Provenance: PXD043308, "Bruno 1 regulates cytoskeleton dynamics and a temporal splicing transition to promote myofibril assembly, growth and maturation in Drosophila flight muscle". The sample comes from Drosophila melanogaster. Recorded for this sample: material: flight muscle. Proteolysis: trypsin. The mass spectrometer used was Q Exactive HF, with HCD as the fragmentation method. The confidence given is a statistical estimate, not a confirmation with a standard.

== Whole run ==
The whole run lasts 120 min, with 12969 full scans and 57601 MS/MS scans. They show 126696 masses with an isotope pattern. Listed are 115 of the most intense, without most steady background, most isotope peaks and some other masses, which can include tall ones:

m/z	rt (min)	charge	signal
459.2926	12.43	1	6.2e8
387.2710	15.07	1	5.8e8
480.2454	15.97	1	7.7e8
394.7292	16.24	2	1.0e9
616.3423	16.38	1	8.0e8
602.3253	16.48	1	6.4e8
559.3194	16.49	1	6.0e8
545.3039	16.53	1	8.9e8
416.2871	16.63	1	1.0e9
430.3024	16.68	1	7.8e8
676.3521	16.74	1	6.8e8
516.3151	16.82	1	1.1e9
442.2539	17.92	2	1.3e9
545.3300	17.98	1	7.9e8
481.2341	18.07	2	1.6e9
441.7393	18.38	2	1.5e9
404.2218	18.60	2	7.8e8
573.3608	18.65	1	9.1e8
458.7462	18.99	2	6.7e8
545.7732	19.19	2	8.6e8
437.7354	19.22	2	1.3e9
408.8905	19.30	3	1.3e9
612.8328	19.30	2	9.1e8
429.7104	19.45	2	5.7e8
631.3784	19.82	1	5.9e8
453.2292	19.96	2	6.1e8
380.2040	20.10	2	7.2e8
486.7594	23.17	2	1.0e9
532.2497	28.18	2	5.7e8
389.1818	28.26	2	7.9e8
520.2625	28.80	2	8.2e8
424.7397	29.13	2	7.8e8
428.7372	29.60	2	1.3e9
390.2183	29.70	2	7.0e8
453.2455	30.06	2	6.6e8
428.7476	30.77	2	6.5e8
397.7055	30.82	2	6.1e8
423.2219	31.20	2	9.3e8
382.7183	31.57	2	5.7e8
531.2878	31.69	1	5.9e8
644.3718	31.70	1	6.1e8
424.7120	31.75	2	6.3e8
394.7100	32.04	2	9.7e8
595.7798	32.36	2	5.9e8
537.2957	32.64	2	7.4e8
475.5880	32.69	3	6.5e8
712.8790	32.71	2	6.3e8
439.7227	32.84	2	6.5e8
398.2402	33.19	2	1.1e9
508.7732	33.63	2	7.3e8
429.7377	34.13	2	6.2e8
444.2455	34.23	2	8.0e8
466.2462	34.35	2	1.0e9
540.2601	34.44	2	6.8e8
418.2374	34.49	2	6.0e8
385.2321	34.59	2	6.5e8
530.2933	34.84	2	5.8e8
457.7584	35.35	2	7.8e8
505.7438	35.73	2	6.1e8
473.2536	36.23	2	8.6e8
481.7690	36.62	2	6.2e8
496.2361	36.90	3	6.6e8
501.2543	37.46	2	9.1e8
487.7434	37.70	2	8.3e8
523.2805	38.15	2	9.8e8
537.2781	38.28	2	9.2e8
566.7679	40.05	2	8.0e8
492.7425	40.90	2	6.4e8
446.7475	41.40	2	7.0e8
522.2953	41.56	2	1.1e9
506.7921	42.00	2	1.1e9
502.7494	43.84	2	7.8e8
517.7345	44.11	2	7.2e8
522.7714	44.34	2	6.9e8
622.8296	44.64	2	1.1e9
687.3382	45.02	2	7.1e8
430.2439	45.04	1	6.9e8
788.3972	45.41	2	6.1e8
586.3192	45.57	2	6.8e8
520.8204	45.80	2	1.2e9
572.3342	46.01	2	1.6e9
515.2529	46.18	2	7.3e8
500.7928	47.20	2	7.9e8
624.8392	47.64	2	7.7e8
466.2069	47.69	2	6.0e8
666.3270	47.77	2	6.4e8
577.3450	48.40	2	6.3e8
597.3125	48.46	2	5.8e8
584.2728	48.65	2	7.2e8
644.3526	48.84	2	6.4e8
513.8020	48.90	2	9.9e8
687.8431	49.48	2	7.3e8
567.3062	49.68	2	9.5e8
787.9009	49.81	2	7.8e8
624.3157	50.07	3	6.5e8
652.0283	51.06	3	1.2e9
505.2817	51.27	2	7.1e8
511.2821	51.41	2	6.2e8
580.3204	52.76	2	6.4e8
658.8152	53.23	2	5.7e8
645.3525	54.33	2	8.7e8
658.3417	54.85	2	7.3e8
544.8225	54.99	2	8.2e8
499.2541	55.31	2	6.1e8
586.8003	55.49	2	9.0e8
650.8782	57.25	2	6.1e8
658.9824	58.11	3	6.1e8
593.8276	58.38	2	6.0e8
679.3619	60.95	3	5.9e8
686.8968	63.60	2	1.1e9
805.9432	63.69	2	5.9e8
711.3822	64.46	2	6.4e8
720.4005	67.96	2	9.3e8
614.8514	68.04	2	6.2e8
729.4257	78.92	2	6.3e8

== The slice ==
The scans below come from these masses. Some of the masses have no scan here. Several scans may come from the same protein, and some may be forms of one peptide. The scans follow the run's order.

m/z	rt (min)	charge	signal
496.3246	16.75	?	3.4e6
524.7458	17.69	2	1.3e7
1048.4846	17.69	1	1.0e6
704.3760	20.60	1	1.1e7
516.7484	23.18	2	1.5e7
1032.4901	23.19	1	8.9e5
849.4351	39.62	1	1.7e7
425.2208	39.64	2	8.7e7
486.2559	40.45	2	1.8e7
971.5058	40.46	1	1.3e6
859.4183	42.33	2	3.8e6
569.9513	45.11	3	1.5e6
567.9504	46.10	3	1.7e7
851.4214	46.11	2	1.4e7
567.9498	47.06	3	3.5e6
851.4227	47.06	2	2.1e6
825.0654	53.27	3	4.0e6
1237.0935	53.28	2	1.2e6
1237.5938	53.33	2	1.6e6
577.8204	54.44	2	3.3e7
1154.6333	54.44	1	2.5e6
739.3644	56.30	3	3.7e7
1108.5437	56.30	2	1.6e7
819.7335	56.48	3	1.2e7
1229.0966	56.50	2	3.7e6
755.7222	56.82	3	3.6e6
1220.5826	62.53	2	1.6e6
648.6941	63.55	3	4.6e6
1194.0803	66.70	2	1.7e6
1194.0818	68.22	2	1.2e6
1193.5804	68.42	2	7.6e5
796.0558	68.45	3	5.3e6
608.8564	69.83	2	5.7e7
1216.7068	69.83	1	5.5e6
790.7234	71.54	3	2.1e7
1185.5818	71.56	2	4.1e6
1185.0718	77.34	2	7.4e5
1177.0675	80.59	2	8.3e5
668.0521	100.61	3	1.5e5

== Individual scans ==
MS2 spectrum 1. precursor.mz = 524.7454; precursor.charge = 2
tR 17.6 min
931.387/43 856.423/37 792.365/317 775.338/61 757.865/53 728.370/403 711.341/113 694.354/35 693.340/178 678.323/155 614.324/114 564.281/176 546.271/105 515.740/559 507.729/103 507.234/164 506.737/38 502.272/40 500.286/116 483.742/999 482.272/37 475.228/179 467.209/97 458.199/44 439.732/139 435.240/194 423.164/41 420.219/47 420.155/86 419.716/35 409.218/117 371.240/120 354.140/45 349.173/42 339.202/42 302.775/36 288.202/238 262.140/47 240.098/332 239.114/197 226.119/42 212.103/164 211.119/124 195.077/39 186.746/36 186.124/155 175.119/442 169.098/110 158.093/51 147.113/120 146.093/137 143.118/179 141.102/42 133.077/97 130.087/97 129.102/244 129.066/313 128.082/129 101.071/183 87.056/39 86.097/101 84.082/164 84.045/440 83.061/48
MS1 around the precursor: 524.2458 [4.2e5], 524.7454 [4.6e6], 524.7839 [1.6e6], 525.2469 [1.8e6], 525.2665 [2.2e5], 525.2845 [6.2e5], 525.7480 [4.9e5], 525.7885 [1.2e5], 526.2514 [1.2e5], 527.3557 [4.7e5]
Proposed peptides:
- QQNNEM[Oxidation]LR 99%
From: Alpha-actinin, sarcomeric (Actn, P18091)
Explained peaks: 515.740 [precursor-H2O++], 175.119 [y1+], 84.045 [imm(E-H2O)], 728.370 [y6-CH4SO+], 240.098 [b2-NH3+], 792.365 [y6+], 288.202 [y2+], 239.114 [b2-H2O+], 435.240 [y3+], 101.071 [a1+], 564.281 [y4+], 678.323 [y5+], 371.240 [y3-CH4SO+], 500.286 [y4-CH4SO+], 614.324 [y5-CH4SO+], 546.271 [y4-H2O+], 86.097 [imm(L/I)], 775.338 [y6-NH3+], 158.093 [y1-NH3+], 354.140 [b3-NH3+], 87.056 [imm(N)], 856.423 [y7-CH4SO+]

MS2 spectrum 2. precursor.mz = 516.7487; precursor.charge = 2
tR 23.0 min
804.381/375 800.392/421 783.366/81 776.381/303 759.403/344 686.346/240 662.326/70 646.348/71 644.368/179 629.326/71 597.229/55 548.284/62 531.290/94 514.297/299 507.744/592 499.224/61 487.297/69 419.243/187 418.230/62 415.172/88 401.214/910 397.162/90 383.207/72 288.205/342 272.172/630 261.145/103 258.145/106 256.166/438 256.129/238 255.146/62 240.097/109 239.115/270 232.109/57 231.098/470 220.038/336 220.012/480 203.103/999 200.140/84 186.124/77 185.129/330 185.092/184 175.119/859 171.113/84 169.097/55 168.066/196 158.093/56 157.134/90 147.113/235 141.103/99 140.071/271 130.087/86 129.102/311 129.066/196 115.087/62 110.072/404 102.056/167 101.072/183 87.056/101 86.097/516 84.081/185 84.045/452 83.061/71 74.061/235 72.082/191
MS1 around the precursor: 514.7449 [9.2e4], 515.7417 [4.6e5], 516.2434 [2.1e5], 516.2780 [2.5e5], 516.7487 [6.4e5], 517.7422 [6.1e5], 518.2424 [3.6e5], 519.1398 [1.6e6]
Against scan 1, the neutral mass is about 15.99 Da lighter. Recurring here: that scan's y1+ and y2+. Shifted by that mass: scan 1's y3+ to 419.243, y4+ to 548.284, y5+ to 662.326, y6+ to 776.381.
Proposed peptides:
- QQNNEMLR 99%
From: Alpha-actinin, sarcomeric (Actn, P18091)
Explained peaks: 175.119 [y1+], 507.744 [precursor-H2O++], 86.097 [imm(L/I)], 84.045 [imm(E-H2O)], 288.205 [y2+], 776.381 [y6+], 239.115 [b2-H2O+], 419.243 [y3+], 101.072 [a1+], 102.056 [imm(E)], 240.097 [b2-NH3+], 87.056 [imm(N)], 662.326 [y5+], 548.284 [y4+], 158.093 [y1-NH3+], 597.229 [b5-NH3+]

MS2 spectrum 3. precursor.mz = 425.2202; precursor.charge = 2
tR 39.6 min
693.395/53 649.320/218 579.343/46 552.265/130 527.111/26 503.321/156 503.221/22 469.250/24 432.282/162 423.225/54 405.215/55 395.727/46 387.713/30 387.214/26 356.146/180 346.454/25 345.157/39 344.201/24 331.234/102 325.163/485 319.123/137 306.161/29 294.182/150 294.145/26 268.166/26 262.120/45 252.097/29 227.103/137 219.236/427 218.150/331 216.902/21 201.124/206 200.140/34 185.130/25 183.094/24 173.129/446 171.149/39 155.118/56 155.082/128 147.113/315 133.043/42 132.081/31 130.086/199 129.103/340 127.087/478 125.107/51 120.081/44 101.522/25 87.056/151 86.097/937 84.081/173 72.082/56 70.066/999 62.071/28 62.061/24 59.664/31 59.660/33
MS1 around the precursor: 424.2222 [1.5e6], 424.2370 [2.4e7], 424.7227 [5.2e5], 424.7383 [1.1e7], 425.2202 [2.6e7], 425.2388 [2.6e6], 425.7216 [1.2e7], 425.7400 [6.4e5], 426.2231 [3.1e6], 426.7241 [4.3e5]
Proposed peptides:
- LSPEEFK 99%
From: Alpha-actinin, sarcomeric (Actn, P18091)
Explained peaks: 70.066 [imm(P)], 86.097 [imm(L/I)], 325.163 [y5++], 173.129 [a2+], 129.103 [y1-H2O+], 147.113 [y1+], 649.320 [y5+], 201.124 [b2+], 130.086 [y1-NH3+], 356.146 [int. PEE], 84.081 [imm(K-NH3)], 294.182 [y2+], 227.103 [int. PE], 552.265 [y4+], 405.215 [y3-H2O+], 423.225 [y3+], 120.081 [imm(F)]

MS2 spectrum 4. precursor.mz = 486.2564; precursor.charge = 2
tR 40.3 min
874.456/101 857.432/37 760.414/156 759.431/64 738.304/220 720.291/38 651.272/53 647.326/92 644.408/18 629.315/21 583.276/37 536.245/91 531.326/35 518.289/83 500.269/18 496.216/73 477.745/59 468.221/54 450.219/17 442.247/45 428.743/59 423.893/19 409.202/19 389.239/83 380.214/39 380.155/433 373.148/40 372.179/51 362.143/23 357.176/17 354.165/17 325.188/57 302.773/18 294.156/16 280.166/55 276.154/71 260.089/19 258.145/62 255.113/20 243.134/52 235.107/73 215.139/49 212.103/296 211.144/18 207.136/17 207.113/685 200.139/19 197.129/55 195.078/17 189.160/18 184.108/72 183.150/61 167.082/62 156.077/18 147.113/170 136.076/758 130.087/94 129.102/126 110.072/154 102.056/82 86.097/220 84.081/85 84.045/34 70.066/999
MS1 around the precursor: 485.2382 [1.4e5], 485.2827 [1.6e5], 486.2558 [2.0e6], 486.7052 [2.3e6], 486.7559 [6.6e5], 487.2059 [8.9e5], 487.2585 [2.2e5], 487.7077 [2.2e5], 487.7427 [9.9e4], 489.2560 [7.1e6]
Proposed peptides:
- PNIEELEK 99%
From: Alpha-actinin, sarcomeric (Actn, P18091)
Explained peaks: 70.066 [imm(P)], 212.103 [b2+], 86.097 [imm(L/I)], 147.113 [y1+], 760.414 [y6+], 129.102 [y1-H2O+], 874.456 [y7+], 130.087 [y1-NH3+], 647.326 [y5+], 84.081 [imm(K-NH3)], 518.289 [y4+], 389.239 [y3+], 102.056 [imm(E)], 184.108 [a2+], 276.154 [y2+], 258.145 [y2-H2O+], 477.745 [precursor-NH3++], 325.188 [b3+], 243.134 [int. IE], 372.179 [int. IEE], 215.139 [int. IE-CO], 583.276 [b5+], 857.432 [y7-NH3+], 84.045 [imm(E-H2O)], 629.315 [y5-H2O+], 500.269 [y4-H2O+], 195.078 [b2-NH3+], 354.165 [int. IEE-H2O], 357.176 [int. NIE]

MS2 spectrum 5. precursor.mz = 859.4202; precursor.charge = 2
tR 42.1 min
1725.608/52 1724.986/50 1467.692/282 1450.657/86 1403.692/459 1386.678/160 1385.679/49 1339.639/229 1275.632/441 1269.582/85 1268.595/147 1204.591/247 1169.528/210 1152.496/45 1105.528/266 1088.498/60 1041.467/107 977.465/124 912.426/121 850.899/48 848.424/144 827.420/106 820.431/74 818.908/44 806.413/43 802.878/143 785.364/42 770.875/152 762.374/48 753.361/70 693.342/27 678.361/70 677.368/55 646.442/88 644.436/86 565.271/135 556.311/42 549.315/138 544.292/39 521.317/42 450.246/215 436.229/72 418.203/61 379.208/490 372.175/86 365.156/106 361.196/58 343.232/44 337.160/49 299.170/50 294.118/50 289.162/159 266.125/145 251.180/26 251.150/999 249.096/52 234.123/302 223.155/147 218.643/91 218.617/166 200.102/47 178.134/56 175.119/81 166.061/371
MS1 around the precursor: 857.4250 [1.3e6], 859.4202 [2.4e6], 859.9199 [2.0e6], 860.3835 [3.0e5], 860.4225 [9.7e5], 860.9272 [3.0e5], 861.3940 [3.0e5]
Proposed peptides:
- IHQAVQESM[Oxidation]IFENR 99%
From: Alpha-actinin, sarcomeric (Actn, P18091)
Explained peaks: 251.150 [b2+], 379.208 [b3+], 1403.692 [y12-CH4SO+], 1275.632 [y11-CH4SO+], 1467.692 [y12+], 1105.528 [y9-CH4SO+], 1204.591 [y10-CH4SO+], 1339.639 [y11+], 450.246 [b4+], 1169.528 [y9+], 289.162 [y2+], 770.875 [y13-CH4SO++], 223.155 [a2+], 1268.595 [y10+], 266.125 [int. HQ], 848.424 [y7-CH4SO+], 802.878 [y13++], 549.315 [b5+], 565.271 [y4+], 977.465 [y8-CH4SO+], 912.426 [y7+], 1041.467 [y8+], 827.420 [precursor-CH4SO++], 1450.657 [y12-NH3+], 175.119 [y1+], 436.229 [int. HQAV], 678.361 [y5+], 418.203 [y3+], 361.196 [b3-H2O+], 677.368 [b6+], 299.170 [int. QAV], 337.160 [int. HQA], 200.102 [int. QA], 1152.496 [y9-NH3+], 806.413 [b7+], 521.317 [a5+]

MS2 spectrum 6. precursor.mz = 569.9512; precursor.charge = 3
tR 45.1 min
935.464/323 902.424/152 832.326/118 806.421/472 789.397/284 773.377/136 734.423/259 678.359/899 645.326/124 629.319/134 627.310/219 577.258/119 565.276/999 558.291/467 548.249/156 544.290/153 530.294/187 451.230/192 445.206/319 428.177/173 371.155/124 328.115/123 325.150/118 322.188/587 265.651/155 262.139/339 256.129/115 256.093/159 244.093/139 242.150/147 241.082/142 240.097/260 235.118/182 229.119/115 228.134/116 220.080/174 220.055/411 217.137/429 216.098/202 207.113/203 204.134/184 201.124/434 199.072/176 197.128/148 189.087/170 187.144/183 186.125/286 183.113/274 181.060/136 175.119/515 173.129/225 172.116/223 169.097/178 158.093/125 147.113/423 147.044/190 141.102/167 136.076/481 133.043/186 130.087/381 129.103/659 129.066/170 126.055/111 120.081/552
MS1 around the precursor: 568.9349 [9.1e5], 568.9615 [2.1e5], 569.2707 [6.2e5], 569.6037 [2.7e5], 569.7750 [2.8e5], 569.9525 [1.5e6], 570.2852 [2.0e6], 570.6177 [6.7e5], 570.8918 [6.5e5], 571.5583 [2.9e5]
Proposed peptides:
- DSK[Carbamidomethyl]GISQEQLNEFR 50%
- [Carbamidomethyl]-DSKGISQEQLNEFR 20%
Too few site-determining ions to place the modification firmly.
From: Alpha-actinin, sarcomeric (Actn, P18091), if the peptide is right
Explained peaks for the leading candidate: 565.276 [y4+], 678.359 [y5+], 322.188 [y2+], 120.081 [imm(F)], 175.119 [y1+], 806.421 [y6+], 558.291 [b5+], 201.124 [int. IS], 935.464 [y7+], 445.206 [b4+], 789.397 [y6-NH3+], 183.113 [int. IS-H2O], 173.129 [int. IS-CO], 627.310 [b6-H2O+], 216.098 [int. SQ], 451.230 [y3+], 530.294 [a5+], 428.177 [b4-NH3+], 548.249 [y4-NH3+], 902.424 [b8+], 242.150 [int. QL], 244.093 [int. NE], 773.377 [b7+], 629.319 [b11++], 158.093 [y1-NH3+], 645.326 [b6+], 371.155 [b3-NH3+], 228.134 [int. LN]

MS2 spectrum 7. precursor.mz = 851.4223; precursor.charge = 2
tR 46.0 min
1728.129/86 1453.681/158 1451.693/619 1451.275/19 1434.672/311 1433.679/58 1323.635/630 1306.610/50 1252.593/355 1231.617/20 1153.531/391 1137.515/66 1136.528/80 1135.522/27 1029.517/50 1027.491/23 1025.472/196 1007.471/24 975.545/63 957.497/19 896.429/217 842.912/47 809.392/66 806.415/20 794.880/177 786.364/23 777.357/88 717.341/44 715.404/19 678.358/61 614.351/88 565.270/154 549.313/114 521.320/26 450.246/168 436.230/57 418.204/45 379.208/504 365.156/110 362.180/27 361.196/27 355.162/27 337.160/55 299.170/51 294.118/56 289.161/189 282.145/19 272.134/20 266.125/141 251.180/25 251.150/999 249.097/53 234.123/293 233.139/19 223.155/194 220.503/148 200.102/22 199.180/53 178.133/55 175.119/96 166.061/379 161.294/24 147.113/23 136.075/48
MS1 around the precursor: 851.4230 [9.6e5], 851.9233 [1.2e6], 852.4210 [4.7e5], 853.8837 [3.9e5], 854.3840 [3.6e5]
Against scan 5, this peptide measures about 16.00 Da lighter. The peaks in common include that scan's b4+, b5+, b7+, y1+, y2+, y3+, y4+ and y5+. Shifted by that mass: that scan's y7+ to 896.429, y8+ to 1025.472, y9+ to 1153.531, y10+ to 1252.593, y11+ to 1323.635.
Proposed peptides:
- IHQAVQESMIFENR 99%
From: Alpha-actinin, sarcomeric (Actn, P18091)
Explained peaks: 251.150 [b2+], 1323.635 [y11+], 1451.693 [y12+], 379.208 [b3+], 1153.531 [y9+], 1252.593 [y10+], 1434.672 [y12-NH3+], 896.429 [y7+], 1025.472 [y8+], 223.155 [a2+], 289.161 [y2+], 794.880 [y13++], 450.246 [b4+], 565.270 [y4+], 266.125 [int. HQ], 549.313 [b5+], 175.119 [y1+], 809.392 [y6+], 678.358 [y5+], 1433.679 [y12-H2O+], 436.230 [int. HQAV], 337.160 [int. HQA], 299.170 [int. QAV], 1306.610 [y11-NH3+], 842.912 [precursor-NH3++], 418.204 [y3+], 717.341 [y12-H2O++], 1135.522 [y9-H2O+], 362.180 [b3-NH3+], 361.196 [b3-H2O+], 521.320 [a5+], 786.364 [y13-NH3++], 200.102 [int. QA], 806.415 [b7+], 272.134 [y2-NH3+], 233.139 [b2-H2O+]

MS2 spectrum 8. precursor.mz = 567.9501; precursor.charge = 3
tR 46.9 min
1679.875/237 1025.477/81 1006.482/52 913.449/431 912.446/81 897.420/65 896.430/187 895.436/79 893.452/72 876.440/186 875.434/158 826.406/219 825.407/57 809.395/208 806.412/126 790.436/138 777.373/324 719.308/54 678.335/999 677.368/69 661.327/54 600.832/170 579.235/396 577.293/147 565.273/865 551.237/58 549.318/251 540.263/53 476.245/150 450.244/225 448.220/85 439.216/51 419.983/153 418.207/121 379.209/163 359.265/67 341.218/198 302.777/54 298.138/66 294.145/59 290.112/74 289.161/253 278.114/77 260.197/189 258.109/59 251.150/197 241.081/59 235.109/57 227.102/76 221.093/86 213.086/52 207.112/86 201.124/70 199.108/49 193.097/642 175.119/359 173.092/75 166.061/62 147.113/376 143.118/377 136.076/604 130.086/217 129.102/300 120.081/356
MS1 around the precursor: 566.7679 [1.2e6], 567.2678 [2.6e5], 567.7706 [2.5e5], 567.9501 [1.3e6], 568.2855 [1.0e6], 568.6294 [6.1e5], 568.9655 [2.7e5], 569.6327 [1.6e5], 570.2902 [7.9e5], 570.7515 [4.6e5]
Same neutral mass as scan 7, in a different charge state. The peaks in common include that scan's b7+, y1+, y2+, y3+, y4+, y6+, y7+ and y8+.
Proposed peptides:
- IHQAVQESMIFENR 99%
From: Alpha-actinin, sarcomeric (Actn, P18091)
Explained peaks: 565.273 [y4+], 175.119 [y1+], 120.081 [imm(F)], 289.161 [y2+], 549.318 [b5+], 450.244 [b4+], 809.395 [y6+], 251.150 [b2+], 896.430 [y7+], 379.209 [b3+], 875.434 [b8-H2O+], 806.412 [b7+], 418.207 [y3+], 1025.477 [y8+], 893.452 [b8+], 677.368 [b6+], 661.327 [y5-NH3+], 1006.482 [b9-H2O+]
Apparently also in the isolation window: GYSFTTTAER/2 at m/z 566.77, with 221.093 [b2+], 476.245 [y4+], 577.293 [y5+], 825.407 [y7+], 912.446 [y8+]

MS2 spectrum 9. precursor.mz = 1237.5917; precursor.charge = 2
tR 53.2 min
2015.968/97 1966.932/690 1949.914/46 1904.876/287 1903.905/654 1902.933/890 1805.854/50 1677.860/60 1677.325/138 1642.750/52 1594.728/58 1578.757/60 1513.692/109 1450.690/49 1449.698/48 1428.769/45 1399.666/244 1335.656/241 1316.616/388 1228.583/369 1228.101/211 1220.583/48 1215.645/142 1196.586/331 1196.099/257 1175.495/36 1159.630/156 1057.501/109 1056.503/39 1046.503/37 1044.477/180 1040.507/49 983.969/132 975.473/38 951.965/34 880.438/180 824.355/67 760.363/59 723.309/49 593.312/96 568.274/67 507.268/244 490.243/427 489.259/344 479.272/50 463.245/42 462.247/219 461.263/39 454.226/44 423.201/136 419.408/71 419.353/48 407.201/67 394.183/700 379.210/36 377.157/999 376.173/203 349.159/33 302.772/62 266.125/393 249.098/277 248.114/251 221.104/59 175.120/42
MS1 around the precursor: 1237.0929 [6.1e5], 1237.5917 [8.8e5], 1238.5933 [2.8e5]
Proposed peptides:
- QHQIPGGLENPYTTLTANDM[Oxidation]TR with an M+1 precursor 90%
From: Alpha-actinin, sarcomeric (Actn, P18091)
Explained peaks: 377.157 [b3-NH3+], 1902.933 [y18-CH4SO+], 394.183 [b3+], 1966.932 [y18+], 490.243 [b4-NH3+], 266.125 [b2+], 1316.616 [b12-H2O+], 1228.583 [precursor-NH3++], 489.259 [b4-H2O+], 249.098 [b2-NH3+], 248.114 [b2-H2O+], 1399.666 [y12+], 507.268 [b4+], 1335.656 [y12-CH4SO+], 1228.101 [precursor-H2O++], 376.173 [b3-H2O+], 423.201 [y3+], 983.969 [y18++], 1057.501 [b10-NH3+], 1513.692 [y13+], 568.274 [int. PGGLEN], 824.355 [y7+], 760.363 [b14-NH3++], 1642.750 [y14+], 479.272 [a4+], 1450.690 [y13-CH4SO+ M+1], 723.309 [y6+], 1040.507 [y19++], 1449.698 [y13-CH4SO+], 1949.914 [y18-NH3+], 175.120 [y1+], 1056.503 [b10-H2O+], 379.210 [int. HQI], 951.965 [y18-CH4SO++]

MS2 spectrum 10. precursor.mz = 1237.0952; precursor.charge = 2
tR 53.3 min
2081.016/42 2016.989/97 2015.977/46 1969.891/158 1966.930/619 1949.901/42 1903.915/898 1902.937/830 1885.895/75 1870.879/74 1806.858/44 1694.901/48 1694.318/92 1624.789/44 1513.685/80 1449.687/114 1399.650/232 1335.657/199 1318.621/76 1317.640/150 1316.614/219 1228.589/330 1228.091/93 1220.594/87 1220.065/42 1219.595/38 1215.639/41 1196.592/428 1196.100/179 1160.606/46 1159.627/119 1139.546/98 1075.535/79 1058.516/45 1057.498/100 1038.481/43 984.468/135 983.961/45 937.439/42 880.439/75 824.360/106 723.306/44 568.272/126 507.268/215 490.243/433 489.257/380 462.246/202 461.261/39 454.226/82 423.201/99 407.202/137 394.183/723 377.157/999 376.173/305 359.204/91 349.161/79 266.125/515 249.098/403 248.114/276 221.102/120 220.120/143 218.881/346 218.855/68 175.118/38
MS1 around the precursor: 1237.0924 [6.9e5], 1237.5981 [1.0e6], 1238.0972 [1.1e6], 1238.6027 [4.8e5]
Proposed peptides:
- QHQIPGGLENPYTTLTANDM[Oxidation]TR 99%
From: Alpha-actinin, sarcomeric (Actn, P18091)
Explained peaks: 377.157 [b3-NH3+], 394.183 [b3+], 1966.930 [y18+], 266.125 [b2+], 490.243 [b4-NH3+], 249.098 [b2-NH3+], 489.257 [b4-H2O+], 1228.589 [precursor-NH3++], 376.173 [b3-H2O+], 248.114 [b2-H2O+], 1399.650 [y12+], 1316.614 [b12-H2O+], 507.268 [b4+], 1335.657 [y12-CH4SO+], 1317.640 [b12-NH3+], 568.272 [int. PGGLEN], 1449.687 [y13-CH4SO+], 824.360 [y7+], 1057.498 [b10-NH3+], 423.201 [y3+], 1139.546 [y10+], 1228.091 [precursor-H2O++], 359.204 [y3-CH4SO+], 454.226 [int. LENP], 1513.685 [y13+], 1075.535 [y10-CH4SO+], 983.961 [y18++], 723.306 [y6+], 1038.481 [y9+], 1949.901 [y18-NH3+], 937.439 [y8+], 175.118 [y1+]

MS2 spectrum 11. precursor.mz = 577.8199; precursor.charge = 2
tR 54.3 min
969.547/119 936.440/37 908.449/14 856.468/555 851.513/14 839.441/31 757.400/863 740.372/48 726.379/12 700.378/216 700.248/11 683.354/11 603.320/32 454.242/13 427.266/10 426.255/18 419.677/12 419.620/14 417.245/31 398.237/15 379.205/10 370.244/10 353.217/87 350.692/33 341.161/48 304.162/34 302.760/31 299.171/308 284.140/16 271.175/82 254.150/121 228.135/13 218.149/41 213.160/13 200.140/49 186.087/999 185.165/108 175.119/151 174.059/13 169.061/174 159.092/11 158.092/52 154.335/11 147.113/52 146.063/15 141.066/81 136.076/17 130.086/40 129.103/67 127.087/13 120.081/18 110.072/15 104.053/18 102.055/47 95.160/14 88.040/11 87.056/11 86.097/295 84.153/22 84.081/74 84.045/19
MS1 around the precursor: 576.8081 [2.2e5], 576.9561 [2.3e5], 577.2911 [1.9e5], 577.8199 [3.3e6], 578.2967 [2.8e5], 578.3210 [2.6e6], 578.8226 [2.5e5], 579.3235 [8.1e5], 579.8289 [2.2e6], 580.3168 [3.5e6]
Proposed peptides:
- ANIVGPWIER 99%
From: Alpha-actinin, sarcomeric (Actn, P18091)
Explained peaks: 186.087 [b2+], 757.400 [y6+], 856.468 [y7+], 299.171 [b3+], 86.097 [imm(L/I)], 700.378 [y5+], 169.061 [b2-NH3+], 175.119 [y1+], 254.150 [int. VGP], 969.547 [y8+], 185.165 [int. IV-CO], 271.175 [a3+], 158.092 [a2+], 200.140 [int. NI-CO], 341.161 [int. GPW], 740.372 [y6-NH3+], 102.055 [imm(E)], 304.162 [y2+], 350.692 [y5++], 603.320 [y4+], 839.441 [y7-NH3+], 417.245 [y3+], 84.045 [imm(E-H2O)], 284.140 [int. PW], 398.237 [b4+], 228.135 [int. NI], 213.160 [int. IV], 454.242 [int. GPWI], 683.354 [y5-NH3+], 87.056 [imm(N)], 159.092 [imm(W)], 370.244 [a4+], 379.205 [y6++]

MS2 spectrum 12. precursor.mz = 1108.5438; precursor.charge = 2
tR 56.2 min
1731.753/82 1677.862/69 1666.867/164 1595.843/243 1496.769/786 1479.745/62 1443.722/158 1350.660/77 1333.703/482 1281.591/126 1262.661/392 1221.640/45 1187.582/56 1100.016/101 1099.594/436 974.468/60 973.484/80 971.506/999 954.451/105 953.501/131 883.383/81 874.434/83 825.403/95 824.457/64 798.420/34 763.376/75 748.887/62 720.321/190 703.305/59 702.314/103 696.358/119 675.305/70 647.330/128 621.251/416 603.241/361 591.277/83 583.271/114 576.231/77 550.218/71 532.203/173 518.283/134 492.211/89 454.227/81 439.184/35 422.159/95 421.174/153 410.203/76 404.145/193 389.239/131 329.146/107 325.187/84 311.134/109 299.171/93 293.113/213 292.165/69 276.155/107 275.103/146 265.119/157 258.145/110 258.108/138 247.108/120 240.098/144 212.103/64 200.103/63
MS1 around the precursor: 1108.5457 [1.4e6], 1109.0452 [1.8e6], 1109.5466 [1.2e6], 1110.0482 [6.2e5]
Relative to scan 4, the neutral mass is about 1244.57 Da heavier. Recurring here: that scan's y2+, y3+, y4+ and y5+.
Proposed peptides:
- EYEQAVYAYKPNIEELEK 99%
From: Alpha-actinin, sarcomeric (Actn, P18091)
Explained peaks: 971.506 [y8+], 1496.769 [y12+], 1333.703 [y11+], 1099.594 [y9+], 621.251 [b5+], 1262.661 [y10+], 603.241 [b5-H2O+], 1595.843 [y13+], 293.113 [b2+], 404.145 [b3-H2O+], 720.321 [b6+], 532.203 [b4-H2O+], 1666.867 [y14+], 265.119 [a2+], 421.174 [int. YEQ], 275.103 [b2-H2O+], 240.098 [int. EQ-H2O], 258.108 [int. EQ], 518.283 [y4+], 389.239 [y3+], 953.501 [y8-H2O+], 647.330 [y5+], 696.358 [int. PNIEEL], 583.271 [int. PNIEE], 258.145 [y2-H2O+], 311.134 [int. EQA-H2O], 276.155 [y2+], 329.146 [int. EQA], 702.314 [b6-H2O+], 1100.016 [precursor-NH3++], 422.159 [b3+], 299.171 [int. QAV], 492.211 [int. YEQA], 325.187 [int. PNI], 454.227 [int. PNIE], 883.383 [b7+], 550.218 [b4+], 292.165 [int. YK], 212.103 [int. PN], 200.103 [int. QA], 748.887 [y12++], 1479.745 [y12-NH3+], 798.420 [y13++]

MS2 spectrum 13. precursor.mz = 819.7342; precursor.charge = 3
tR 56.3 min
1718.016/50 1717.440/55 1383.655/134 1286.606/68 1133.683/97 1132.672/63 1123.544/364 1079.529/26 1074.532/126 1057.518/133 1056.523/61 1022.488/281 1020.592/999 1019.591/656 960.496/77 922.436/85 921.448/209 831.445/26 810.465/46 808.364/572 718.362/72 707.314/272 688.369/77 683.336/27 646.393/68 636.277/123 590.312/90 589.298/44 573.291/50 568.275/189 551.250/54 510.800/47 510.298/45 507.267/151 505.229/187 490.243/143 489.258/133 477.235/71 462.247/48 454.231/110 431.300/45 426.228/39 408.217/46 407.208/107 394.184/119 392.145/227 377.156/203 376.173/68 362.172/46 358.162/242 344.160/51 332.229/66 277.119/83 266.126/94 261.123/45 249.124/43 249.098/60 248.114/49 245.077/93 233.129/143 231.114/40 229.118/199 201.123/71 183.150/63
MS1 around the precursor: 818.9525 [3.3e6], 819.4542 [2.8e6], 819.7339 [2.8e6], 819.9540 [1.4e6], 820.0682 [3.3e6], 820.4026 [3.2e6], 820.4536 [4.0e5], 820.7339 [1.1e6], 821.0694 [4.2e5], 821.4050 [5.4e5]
Against scan 10, the neutral mass is about 16.00 Da lighter. The peaks in common include scan 10's b2+, b3+ and b4+. Moved by the same mass: scan 10's y3+ to 407.208, y6+ to 707.314, y7+ to 808.364, y8+ to 921.448, y9+ to 1022.488.
Proposed peptides:
- QHQIPGGLENPYTTLTANDMTR 99%
From: Alpha-actinin, sarcomeric (Actn, P18091)
Explained peaks: 808.364 [y7+], 1123.544 [y10+], 1022.488 [y9+], 707.314 [y6+], 921.448 [y8+], 377.156 [b3-NH3+], 568.275 [int. PGGLEN], 507.267 [b4+], 233.129 [int. PY-CO], 490.243 [b4-NH3+], 1383.655 [y12+], 1057.518 [b10-NH3+], 489.258 [b4-H2O+], 1074.532 [b10+], 636.277 [y5+], 394.184 [b3+], 454.231 [int. LENP], 407.208 [y3+], 266.126 [b2+], 960.496 [b9+], 718.362 [b7+], 376.173 [b3-H2O+], 1286.606 [y11+], 1056.523 [b10-H2O+], 249.098 [b2-NH3+], 344.160 [int. PYT-H2O], 248.114 [b2-H2O+], 362.172 [int. PYT], 261.123 [int. PY], 683.336 [y12-H2O++], 831.445 [b8+]

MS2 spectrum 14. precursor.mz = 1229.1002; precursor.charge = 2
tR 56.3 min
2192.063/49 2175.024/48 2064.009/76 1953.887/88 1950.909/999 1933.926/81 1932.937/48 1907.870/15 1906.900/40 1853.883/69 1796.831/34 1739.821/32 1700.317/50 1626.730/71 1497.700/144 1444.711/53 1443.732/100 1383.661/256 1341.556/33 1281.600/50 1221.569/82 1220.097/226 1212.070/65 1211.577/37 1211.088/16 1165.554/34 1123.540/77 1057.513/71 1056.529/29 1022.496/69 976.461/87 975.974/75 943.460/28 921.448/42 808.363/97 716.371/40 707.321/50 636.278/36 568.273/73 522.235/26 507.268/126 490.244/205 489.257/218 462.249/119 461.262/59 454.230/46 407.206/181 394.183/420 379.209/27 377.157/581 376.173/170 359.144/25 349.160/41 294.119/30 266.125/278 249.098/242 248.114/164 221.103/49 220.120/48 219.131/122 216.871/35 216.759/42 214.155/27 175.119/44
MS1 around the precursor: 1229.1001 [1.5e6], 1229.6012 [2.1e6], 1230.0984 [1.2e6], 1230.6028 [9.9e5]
Same neutral mass as scan 13, in a different charge state and at about the same time. The peaks in common include scan 13's y3+, y5+, y6+, y7+, y8+, y9+, y10+ and y12+.
Proposed peptides:
- QHQIPGGLENPYTTLTANDMTR 99%
From: Alpha-actinin, sarcomeric (Actn, P18091)
Explained peaks: 1950.909 [y18+], 377.157 [b3-NH3+], 394.183 [b3+], 266.125 [b2+], 1383.661 [y12+], 249.098 [b2-NH3+], 1220.097 [precursor-H2O++], 489.257 [b4-H2O+], 490.244 [b4-NH3+], 407.206 [y3+], 376.173 [b3-H2O+], 248.114 [b2-H2O+], 1497.700 [y13+], 507.268 [b4+], 808.363 [y7+], 1123.540 [y10+], 2064.009 [y19+], 975.974 [y18++], 568.273 [int. PGGLEN], 1057.513 [b10-NH3+], 1626.730 [y14+], 1853.883 [y17+], 1022.496 [y9+], 707.321 [y6+], 2192.063 [y20+], 2175.024 [y20-NH3+], 454.230 [int. LENP], 175.119 [y1+], 921.448 [y8+], 636.278 [y5+], 1796.831 [y16+], 1739.821 [y15+], 1056.529 [b10-H2O+], 943.460 [b9-NH3+], 379.209 [int. HQI], 522.235 [y4+]

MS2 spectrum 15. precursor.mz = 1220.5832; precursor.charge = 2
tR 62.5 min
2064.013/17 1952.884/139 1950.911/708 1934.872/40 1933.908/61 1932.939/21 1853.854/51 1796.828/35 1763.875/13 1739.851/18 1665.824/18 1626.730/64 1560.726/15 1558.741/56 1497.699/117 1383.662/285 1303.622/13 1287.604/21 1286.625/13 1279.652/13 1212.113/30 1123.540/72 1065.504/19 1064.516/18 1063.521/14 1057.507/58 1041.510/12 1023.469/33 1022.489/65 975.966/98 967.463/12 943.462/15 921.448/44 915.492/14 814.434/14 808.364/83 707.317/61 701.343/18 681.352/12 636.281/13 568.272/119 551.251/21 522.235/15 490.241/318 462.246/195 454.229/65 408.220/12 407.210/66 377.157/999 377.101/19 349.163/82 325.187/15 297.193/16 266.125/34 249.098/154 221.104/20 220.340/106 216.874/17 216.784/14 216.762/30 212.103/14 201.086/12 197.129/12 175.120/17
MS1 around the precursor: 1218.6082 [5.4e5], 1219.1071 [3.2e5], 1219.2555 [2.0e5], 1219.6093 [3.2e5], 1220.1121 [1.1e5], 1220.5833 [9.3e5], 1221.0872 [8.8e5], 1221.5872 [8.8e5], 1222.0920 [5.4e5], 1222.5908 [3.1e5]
Relative to scan 13, the neutral mass is about 17.03 Da lighter. Recurring here: scan 13's y5+, y6+, y7+, y8+, y9+, y10+, y11+ and y12+. Moved by the same mass: that scan's b2+ to 249.098, b3+ to 377.157, b4+ to 490.241, b7+ to 701.343, b8+ to 814.434.
Proposed peptides:
- [Gln->pyro-Glu]-QHQIPGGLENPYTTLTANDMTR 99%
From: Alpha-actinin, sarcomeric (Actn, P18091)
Explained peaks: 377.157 [b3+], 1950.911 [y18+], 490.241 [b4+], 1383.662 [y12+], 462.246 [a4+], 249.098 [b2+], 568.272 [int. PGGLEN], 1497.699 [y13+], 975.966 [y18++], 808.364 [y7+], 349.163 [a3+], 1123.540 [y10+], 407.210 [y3+], 454.229 [int. LENP], 1022.489 [y9+], 1626.730 [y14+], 707.317 [y6+], 1933.908 [y18-NH3+], 1057.507 [b10+], 1853.854 [y17+], 921.448 [y8+], 1796.828 [y16+], 266.125 [int. HQ], 1932.939 [y18-H2O+], 221.104 [a2+], 1739.851 [y15+], 701.343 [b7+], 175.120 [y1+], 2064.013 [y19+], 522.235 [y4+], 325.187 [int. IPGG], 943.462 [b9+], 212.103 [int. NP], 814.434 [b8+], 636.281 [y5+], 1286.625 [y11+], 967.463 [y18-NH3++]

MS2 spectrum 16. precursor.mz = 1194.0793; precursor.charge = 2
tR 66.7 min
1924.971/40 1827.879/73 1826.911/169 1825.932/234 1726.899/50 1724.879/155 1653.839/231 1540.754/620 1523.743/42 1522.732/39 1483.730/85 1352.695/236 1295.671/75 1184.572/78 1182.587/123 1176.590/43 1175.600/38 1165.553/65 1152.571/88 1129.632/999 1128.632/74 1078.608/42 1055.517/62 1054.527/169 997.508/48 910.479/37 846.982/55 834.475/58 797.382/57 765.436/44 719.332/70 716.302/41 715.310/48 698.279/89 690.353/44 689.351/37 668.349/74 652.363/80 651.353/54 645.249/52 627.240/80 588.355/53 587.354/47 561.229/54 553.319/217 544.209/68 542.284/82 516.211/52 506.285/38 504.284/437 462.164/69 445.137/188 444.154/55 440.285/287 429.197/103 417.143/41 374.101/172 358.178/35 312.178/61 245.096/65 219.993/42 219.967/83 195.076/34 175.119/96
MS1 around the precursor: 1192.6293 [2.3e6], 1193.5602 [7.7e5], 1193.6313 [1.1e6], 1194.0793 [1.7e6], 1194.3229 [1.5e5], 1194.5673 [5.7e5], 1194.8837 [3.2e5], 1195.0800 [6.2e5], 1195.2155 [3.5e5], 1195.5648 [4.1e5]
Proposed peptides:
- QM[Oxidation]DAVTAIGMGLQGSLEDQLHR with an M+1 precursor 99%
From: Alpha-actinin, sarcomeric (Actn, P18091)
Explained peaks: 1540.754 [y14+], 1352.695 [y12+], 1825.932 [y17+], 1653.839 [y15+], 553.319 [y4+], 445.137 [b4-NH3+], 374.101 [b3-NH3+], 1054.527 [y9+], 1724.879 [y16+], 1182.587 [y10+], 175.119 [y1+], 1483.730 [y13+], 1184.572 [precursor-H2O++], 1295.671 [y11+], 668.349 [y5+], 462.164 [b4+], 544.209 [b5-NH3+], 1165.553 [y10-NH3+], 312.178 [y2+], 797.382 [y6+], 444.154 [b4-H2O+], 561.229 [b5+], 645.249 [b6-NH3+], 715.310 [b7-H2O+], 997.508 [y8+], 1523.743 [y14-NH3+], 716.302 [b7-NH3+], 1924.971 [y18+], 1522.732 [y14-H2O+], 910.479 [y7+]

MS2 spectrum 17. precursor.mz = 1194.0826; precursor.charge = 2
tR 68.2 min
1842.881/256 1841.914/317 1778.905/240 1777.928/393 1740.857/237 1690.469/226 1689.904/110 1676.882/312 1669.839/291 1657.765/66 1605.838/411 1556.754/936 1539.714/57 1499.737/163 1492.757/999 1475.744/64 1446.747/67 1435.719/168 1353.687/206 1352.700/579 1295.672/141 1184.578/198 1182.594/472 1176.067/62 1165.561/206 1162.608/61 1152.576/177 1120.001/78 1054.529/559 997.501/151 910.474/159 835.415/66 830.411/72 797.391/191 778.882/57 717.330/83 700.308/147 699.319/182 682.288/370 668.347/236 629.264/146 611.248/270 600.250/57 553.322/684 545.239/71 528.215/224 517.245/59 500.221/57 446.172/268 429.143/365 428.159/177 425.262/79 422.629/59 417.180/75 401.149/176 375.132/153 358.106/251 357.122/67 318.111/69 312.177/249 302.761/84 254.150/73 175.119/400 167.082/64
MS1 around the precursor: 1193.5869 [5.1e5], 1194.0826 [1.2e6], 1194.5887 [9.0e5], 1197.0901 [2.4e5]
Proposed peptides:
- QMDAVTAIGM[Oxidation]GLQGSLEDQLHR with an M+1 precursor 99%
From: Alpha-actinin, sarcomeric (Actn, P18091)
Explained peaks: 1492.757 [y14-CH4SO+], 1556.754 [y14+], 553.322 [y4+], 1352.700 [y12+], 1054.529 [y9+], 1182.594 [y10+], 1605.838 [y15-CH4SO+], 175.119 [y1+], 1777.928 [y17-CH4SO+], 429.143 [b4-NH3+], 1841.914 [y17+], 1676.882 [y16-CH4SO+], 1669.839 [y15+], 446.172 [b4+], 358.106 [b3-NH3+], 312.177 [y2+], 1740.857 [y16+], 668.347 [y5+], 528.215 [b5-NH3+], 1165.561 [y10-NH3+], 1184.578 [precursor-H2O++], 797.391 [y6+], 699.319 [b7-H2O+], 428.159 [b4-H2O+], 1499.737 [y13+], 910.474 [y7+], 375.132 [b3+], 997.501 [y8+], 700.308 [b7-NH3+], 629.264 [b6-NH3+], 1295.672 [y11+], 717.330 [b7+], 425.262 [y3+], 417.180 [int. MDAV], 830.411 [b8+], 545.239 [b5+], 318.111 [int. MDA], 357.122 [b3-H2O+], 835.415 [y15++], 517.245 [a5+], 1539.714 [y14-NH3+], 778.882 [y14++]

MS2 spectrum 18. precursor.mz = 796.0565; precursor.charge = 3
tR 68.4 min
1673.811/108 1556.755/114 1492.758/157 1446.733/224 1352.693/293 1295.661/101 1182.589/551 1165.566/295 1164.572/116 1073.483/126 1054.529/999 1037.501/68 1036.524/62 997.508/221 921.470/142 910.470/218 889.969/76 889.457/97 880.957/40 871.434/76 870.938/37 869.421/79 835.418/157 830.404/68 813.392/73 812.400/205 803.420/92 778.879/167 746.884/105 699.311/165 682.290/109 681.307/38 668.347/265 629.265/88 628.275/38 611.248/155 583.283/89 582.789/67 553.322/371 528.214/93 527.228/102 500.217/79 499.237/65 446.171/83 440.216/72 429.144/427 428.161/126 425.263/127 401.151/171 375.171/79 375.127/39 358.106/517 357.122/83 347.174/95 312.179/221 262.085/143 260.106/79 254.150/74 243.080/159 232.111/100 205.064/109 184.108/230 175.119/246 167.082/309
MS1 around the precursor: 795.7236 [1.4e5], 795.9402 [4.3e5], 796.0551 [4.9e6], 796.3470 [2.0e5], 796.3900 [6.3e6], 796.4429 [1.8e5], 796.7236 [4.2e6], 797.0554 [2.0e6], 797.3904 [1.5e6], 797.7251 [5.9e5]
Proposed peptides:
- QMDAVTAIGM[Oxidation]GLQGSLEDQLHR 99%
From: Alpha-actinin, sarcomeric (Actn, P18091)
Explained peaks: 1054.529 [y9+], 1182.589 [y10+], 358.106 [b3-NH3+], 429.144 [b4-NH3+], 553.322 [y4+], 1165.566 [y10-NH3+], 1352.693 [y12+], 668.347 [y5+], 175.119 [y1+], 312.179 [y2+], 997.508 [y8+], 910.470 [y7+], 812.400 [b8-H2O+], 778.879 [y14++], 699.311 [b7-H2O+], 243.080 [b2-NH3+], 835.418 [y15++], 1492.758 [y14-CH4SO+], 262.085 [int. GM[Oxidation]G], 921.470 [y17++], 425.263 [y3+], 1073.483 [b11-H2O+], 428.161 [b4-H2O+], 1164.572 [y10-H2O+], 1556.755 [y14+], 205.064 [int. GM[Oxidation]], 746.884 [y14-CH4SO++], 527.228 [b5-H2O+], 1295.661 [y11+], 232.111 [a2+], 528.214 [b5-NH3+], 803.420 [y15-CH4SO++], 583.283 [y10-NH3++], 629.265 [b6-NH3+], 446.171 [b4+], 357.122 [b3-H2O+], 260.106 [b2+], 869.421 [b9-H2O+], 375.171 [int. IGM[Oxidation]G], 871.434 [y16++ M+1], 830.404 [b8+], 1037.501 [y9-NH3+], 582.789 [y10-H2O++], 1036.524 [y9-H2O+], 628.275 [b6-H2O+], 870.938 [y16++]

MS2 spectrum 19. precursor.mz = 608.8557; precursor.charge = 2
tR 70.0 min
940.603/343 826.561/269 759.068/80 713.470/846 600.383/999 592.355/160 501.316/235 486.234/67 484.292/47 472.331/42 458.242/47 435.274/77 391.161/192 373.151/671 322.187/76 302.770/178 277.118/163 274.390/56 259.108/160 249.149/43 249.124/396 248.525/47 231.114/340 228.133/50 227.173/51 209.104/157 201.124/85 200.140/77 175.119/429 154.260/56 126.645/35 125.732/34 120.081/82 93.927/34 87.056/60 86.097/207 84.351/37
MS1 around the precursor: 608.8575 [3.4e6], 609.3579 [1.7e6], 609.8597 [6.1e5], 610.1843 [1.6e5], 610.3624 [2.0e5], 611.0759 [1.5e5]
Proposed peptides:
- EFNLIVNLVR 99%
From: Alpha-actinin, sarcomeric (Actn, P18091)
Explained peaks: 600.383 [y5+], 713.470 [y6+], 373.151 [b3-H2O+], 175.119 [y1+], 249.124 [a2+], 940.603 [y8+], 826.561 [y7+], 501.316 [y4+], 86.097 [imm(L/I)], 391.161 [b3+], 277.118 [b2+], 259.108 [b2-H2O+], 120.081 [imm(F)], 200.140 [int. NL-CO], 486.234 [b4-H2O+], 87.056 [imm(N)], 228.133 [int. NL], 484.292 [y4-NH3+]

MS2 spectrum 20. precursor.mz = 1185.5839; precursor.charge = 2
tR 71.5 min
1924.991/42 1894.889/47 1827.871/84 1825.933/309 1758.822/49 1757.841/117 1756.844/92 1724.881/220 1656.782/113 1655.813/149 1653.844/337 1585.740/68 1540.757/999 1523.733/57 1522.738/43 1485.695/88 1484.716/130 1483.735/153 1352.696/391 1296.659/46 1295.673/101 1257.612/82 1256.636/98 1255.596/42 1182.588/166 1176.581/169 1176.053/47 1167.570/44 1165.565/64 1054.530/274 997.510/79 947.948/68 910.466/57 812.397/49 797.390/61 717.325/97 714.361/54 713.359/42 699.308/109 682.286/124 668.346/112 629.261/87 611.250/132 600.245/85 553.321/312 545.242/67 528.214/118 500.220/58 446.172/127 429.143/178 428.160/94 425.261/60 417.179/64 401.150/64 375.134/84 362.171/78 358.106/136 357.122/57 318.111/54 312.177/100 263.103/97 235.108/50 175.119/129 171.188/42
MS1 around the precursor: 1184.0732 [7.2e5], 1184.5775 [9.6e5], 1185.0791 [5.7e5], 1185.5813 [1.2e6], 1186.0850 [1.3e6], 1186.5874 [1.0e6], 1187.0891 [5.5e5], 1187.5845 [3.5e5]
Relative to scan 18, this peptide measures about 15.99 Da lighter. The peaks in common include that scan's y4+, y5+, y7+, y8+, y9+, y10+, y11+ and y12+. Moved by the same mass: scan 18's y14+ to 1540.757.
Proposed peptides:
- QMDAVTAIGMGLQGSLEDQLHR 99%
From: Alpha-actinin, sarcomeric (Actn, P18091)
Explained peaks: 1540.757 [y14+], 1352.696 [y12+], 1653.844 [y15+], 553.321 [y4+], 1825.933 [y17+], 1054.530 [y9+], 1724.881 [y16+], 429.143 [b4-NH3+], 1176.581 [precursor-H2O++], 1182.588 [y10+], 1483.735 [y13+], 358.106 [b3-NH3+], 175.119 [y1+], 446.172 [b4+], 528.214 [b5-NH3+], 668.346 [y5+], 699.308 [b7-H2O+], 1295.673 [y11+], 312.177 [y2+], 717.325 [b7+], 428.160 [b4-H2O+], 629.261 [b6-NH3+], 375.134 [b3+], 997.510 [y8+], 545.242 [b5+], 417.179 [int. MDAV], 1165.565 [y10-NH3+], 797.390 [y6+], 425.261 [y3+], 910.466 [y7+], 1523.733 [y14-NH3+], 357.122 [b3-H2O+], 318.111 [int. MDA], 812.397 [b8-H2O+], 1522.738 [y14-H2O+], 1924.991 [y18+]

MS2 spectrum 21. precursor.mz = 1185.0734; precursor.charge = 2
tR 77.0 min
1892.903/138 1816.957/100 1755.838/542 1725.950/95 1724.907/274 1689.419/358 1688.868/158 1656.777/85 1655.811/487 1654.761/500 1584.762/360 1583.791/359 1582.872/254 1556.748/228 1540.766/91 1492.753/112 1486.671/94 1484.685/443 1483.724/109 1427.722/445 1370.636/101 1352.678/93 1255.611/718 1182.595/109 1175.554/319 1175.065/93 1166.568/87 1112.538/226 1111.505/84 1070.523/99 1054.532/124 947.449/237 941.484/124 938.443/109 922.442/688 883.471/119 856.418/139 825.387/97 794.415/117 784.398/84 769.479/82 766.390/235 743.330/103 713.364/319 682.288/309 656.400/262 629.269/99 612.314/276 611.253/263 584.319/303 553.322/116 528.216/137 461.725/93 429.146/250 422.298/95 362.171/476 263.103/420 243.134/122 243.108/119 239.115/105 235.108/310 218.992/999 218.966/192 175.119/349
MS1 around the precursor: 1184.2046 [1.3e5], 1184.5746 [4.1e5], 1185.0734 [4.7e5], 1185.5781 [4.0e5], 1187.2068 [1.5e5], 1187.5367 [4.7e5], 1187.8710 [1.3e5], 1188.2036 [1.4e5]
Compared with scan 18, this peptide measures about 17.02 Da lighter. Recurring here: scan 18's y1+, y4+, y9+, y10+, y12+ and y14+. Shifted by that mass: that scan's b4+ to 429.146.
Proposed peptides:
- [Gln->pyro-Glu]-QMDAVTAIGM[Oxidation]GLQGSLEDQLHR 90%
From: Alpha-actinin, sarcomeric (Actn, P18091)
Explained peaks: 175.119 [y1+], 682.288 [b7-H2O+], 611.253 [b6-H2O+], 429.146 [b4+], 1556.748 [y14+], 528.216 [b5+], 1054.532 [y9+], 553.322 [y4+], 1492.753 [y14-CH4SO+], 1182.595 [y10+], 629.269 [b6+], 1352.678 [y12+]

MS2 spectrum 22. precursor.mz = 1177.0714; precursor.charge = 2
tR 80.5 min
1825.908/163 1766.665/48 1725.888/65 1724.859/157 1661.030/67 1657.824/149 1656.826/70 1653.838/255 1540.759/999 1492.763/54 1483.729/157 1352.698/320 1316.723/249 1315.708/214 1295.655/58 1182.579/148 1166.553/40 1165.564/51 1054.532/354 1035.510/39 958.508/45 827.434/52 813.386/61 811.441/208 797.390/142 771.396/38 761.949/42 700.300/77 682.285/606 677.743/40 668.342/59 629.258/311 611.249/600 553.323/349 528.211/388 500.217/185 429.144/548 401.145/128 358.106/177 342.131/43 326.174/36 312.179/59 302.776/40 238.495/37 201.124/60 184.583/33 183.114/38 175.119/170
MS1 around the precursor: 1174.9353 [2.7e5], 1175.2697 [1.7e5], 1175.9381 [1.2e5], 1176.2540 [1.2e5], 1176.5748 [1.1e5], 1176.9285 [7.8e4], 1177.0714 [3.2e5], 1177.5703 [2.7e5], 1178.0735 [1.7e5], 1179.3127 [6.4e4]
Compared with scan 21, the neutral mass is about 16.00 Da lighter. The peaks in common include that scan's b4+, b5+, b6+, y1+, y4+, y9+, y10+ and y12+. Shifted by that mass: that scan's y14+ to 1540.759.
Proposed peptides:
- [Gln->pyro-Glu]-QMDAVTAIGMGLQGSLEDQLHR 99%
From: Alpha-actinin, sarcomeric (Actn, P18091)
Explained peaks: 1540.759 [y14+], 682.285 [b7-H2O+], 611.249 [b6-H2O+], 429.144 [b4+], 528.211 [b5+], 1054.532 [y9+], 553.323 [y4+], 1352.698 [y12+], 629.258 [b6+], 1653.838 [y15+], 500.217 [a5+], 358.106 [b3+], 175.119 [y1+], 1825.908 [y17+], 1483.729 [y13+], 1724.859 [y16+], 1182.579 [y10+], 797.390 [y6+], 700.300 [b7+], 813.386 [b8+], 201.124 [int. VT], 668.342 [y5+], 312.179 [y2+], 1295.655 [y11+], 827.434 [y15++], 1165.564 [y10-NH3+], 183.114 [int. VT-H2O]

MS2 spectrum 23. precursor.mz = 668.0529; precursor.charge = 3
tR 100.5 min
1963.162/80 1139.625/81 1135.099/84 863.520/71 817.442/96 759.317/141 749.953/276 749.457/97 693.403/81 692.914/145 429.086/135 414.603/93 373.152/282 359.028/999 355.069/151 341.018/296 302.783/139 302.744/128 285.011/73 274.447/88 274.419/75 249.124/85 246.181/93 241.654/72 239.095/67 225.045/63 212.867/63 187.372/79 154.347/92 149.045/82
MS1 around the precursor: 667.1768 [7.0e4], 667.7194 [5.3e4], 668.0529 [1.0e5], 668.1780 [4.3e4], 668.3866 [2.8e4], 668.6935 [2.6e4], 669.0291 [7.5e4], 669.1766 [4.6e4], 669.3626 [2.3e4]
Proposed peptides:
- EFNLIVNLVREVESIVK with an M+1 precursor 60%
From: Alpha-actinin, sarcomeric (Actn, P18091), if the peptide is right
Explained peaks: 373.152 [b3-H2O+], 749.953 [y13++ M+1], 692.914 [y12++], 749.457 [y13++], 246.181 [y2+], 249.124 [a2+]

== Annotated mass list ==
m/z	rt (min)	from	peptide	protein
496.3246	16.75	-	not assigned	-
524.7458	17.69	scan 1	QQNNEM[Oxidation]LR	Actn
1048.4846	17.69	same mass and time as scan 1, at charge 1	QQNNEM[Oxidation]LR	Actn
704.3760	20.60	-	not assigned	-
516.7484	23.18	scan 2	QQNNEMLR	Actn
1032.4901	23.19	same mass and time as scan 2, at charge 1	QQNNEMLR	Actn
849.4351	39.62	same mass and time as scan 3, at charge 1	LSPEEFK	Actn
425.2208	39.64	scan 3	LSPEEFK	Actn
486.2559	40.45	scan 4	PNIEELEK	Actn
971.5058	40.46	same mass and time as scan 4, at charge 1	PNIEELEK	Actn
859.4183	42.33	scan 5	IHQAVQESM[Oxidation]IFENR	Actn
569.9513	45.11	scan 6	DSK[Carbamidomethyl]GISQEQLNEFR (uncertain)	Actn, if the peptide is right
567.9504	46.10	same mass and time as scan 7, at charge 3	IHQAVQESMIFENR	Actn
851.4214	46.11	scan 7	IHQAVQESMIFENR	Actn
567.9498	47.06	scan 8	IHQAVQESMIFENR	Actn
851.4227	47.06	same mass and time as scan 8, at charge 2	IHQAVQESMIFENR	Actn
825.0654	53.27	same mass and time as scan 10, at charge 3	QHQIPGGLENPYTTLTANDM[Oxidation]TR	Actn
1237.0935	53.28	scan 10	QHQIPGGLENPYTTLTANDM[Oxidation]TR	Actn
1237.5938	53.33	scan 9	QHQIPGGLENPYTTLTANDM[Oxidation]TR with an M+1 precursor	Actn
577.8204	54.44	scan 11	ANIVGPWIER	Actn
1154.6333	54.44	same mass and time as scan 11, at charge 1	ANIVGPWIER	Actn
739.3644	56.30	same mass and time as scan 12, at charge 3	EYEQAVYAYKPNIEELEK	Actn
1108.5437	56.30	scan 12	EYEQAVYAYKPNIEELEK	Actn
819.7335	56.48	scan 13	QHQIPGGLENPYTTLTANDMTR	Actn
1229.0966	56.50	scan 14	QHQIPGGLENPYTTLTANDMTR	Actn
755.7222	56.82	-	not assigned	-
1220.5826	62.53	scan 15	[Gln->pyro-Glu]-QHQIPGGLENPYTTLTANDMTR	Actn
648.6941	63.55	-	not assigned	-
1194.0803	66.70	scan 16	QM[Oxidation]DAVTAIGMGLQGSLEDQLHR with an M+1 precursor	Actn
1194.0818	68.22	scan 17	QMDAVTAIGM[Oxidation]GLQGSLEDQLHR with an M+1 precursor	Actn
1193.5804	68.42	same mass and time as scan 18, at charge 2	QMDAVTAIGM[Oxidation]GLQGSLEDQLHR	Actn
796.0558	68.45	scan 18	QMDAVTAIGM[Oxidation]GLQGSLEDQLHR	Actn
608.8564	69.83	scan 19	EFNLIVNLVR	Actn
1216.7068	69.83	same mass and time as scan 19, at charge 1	EFNLIVNLVR	Actn
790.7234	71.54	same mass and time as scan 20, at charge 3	QMDAVTAIGMGLQGSLEDQLHR	Actn
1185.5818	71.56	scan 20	QMDAVTAIGMGLQGSLEDQLHR	Actn
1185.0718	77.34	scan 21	[Gln->pyro-Glu]-QMDAVTAIGM[Oxidation]GLQGSLEDQLHR	Actn
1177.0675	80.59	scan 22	[Gln->pyro-Glu]-QMDAVTAIGMGLQGSLEDQLHR	Actn
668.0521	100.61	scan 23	EFNLIVNLVREVESIVK with an M+1 precursor (uncertain)	Actn, if the peptide is right

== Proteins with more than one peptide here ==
- Scans 1, 2, 3, 4, 5, 7, 8, 9, 10, 11, 12, 13, 14, 15, 16, 17, 18, 19, 20, 21 and 22: 9 peptides of Alpha-actinin, sarcomeric (Actn, P18091). These scans cover residues 596-605, 613-634, 657-664, 671-702, 705-736 and 798-804 of its 924 residues. Scans 6 and 23 may belong here too.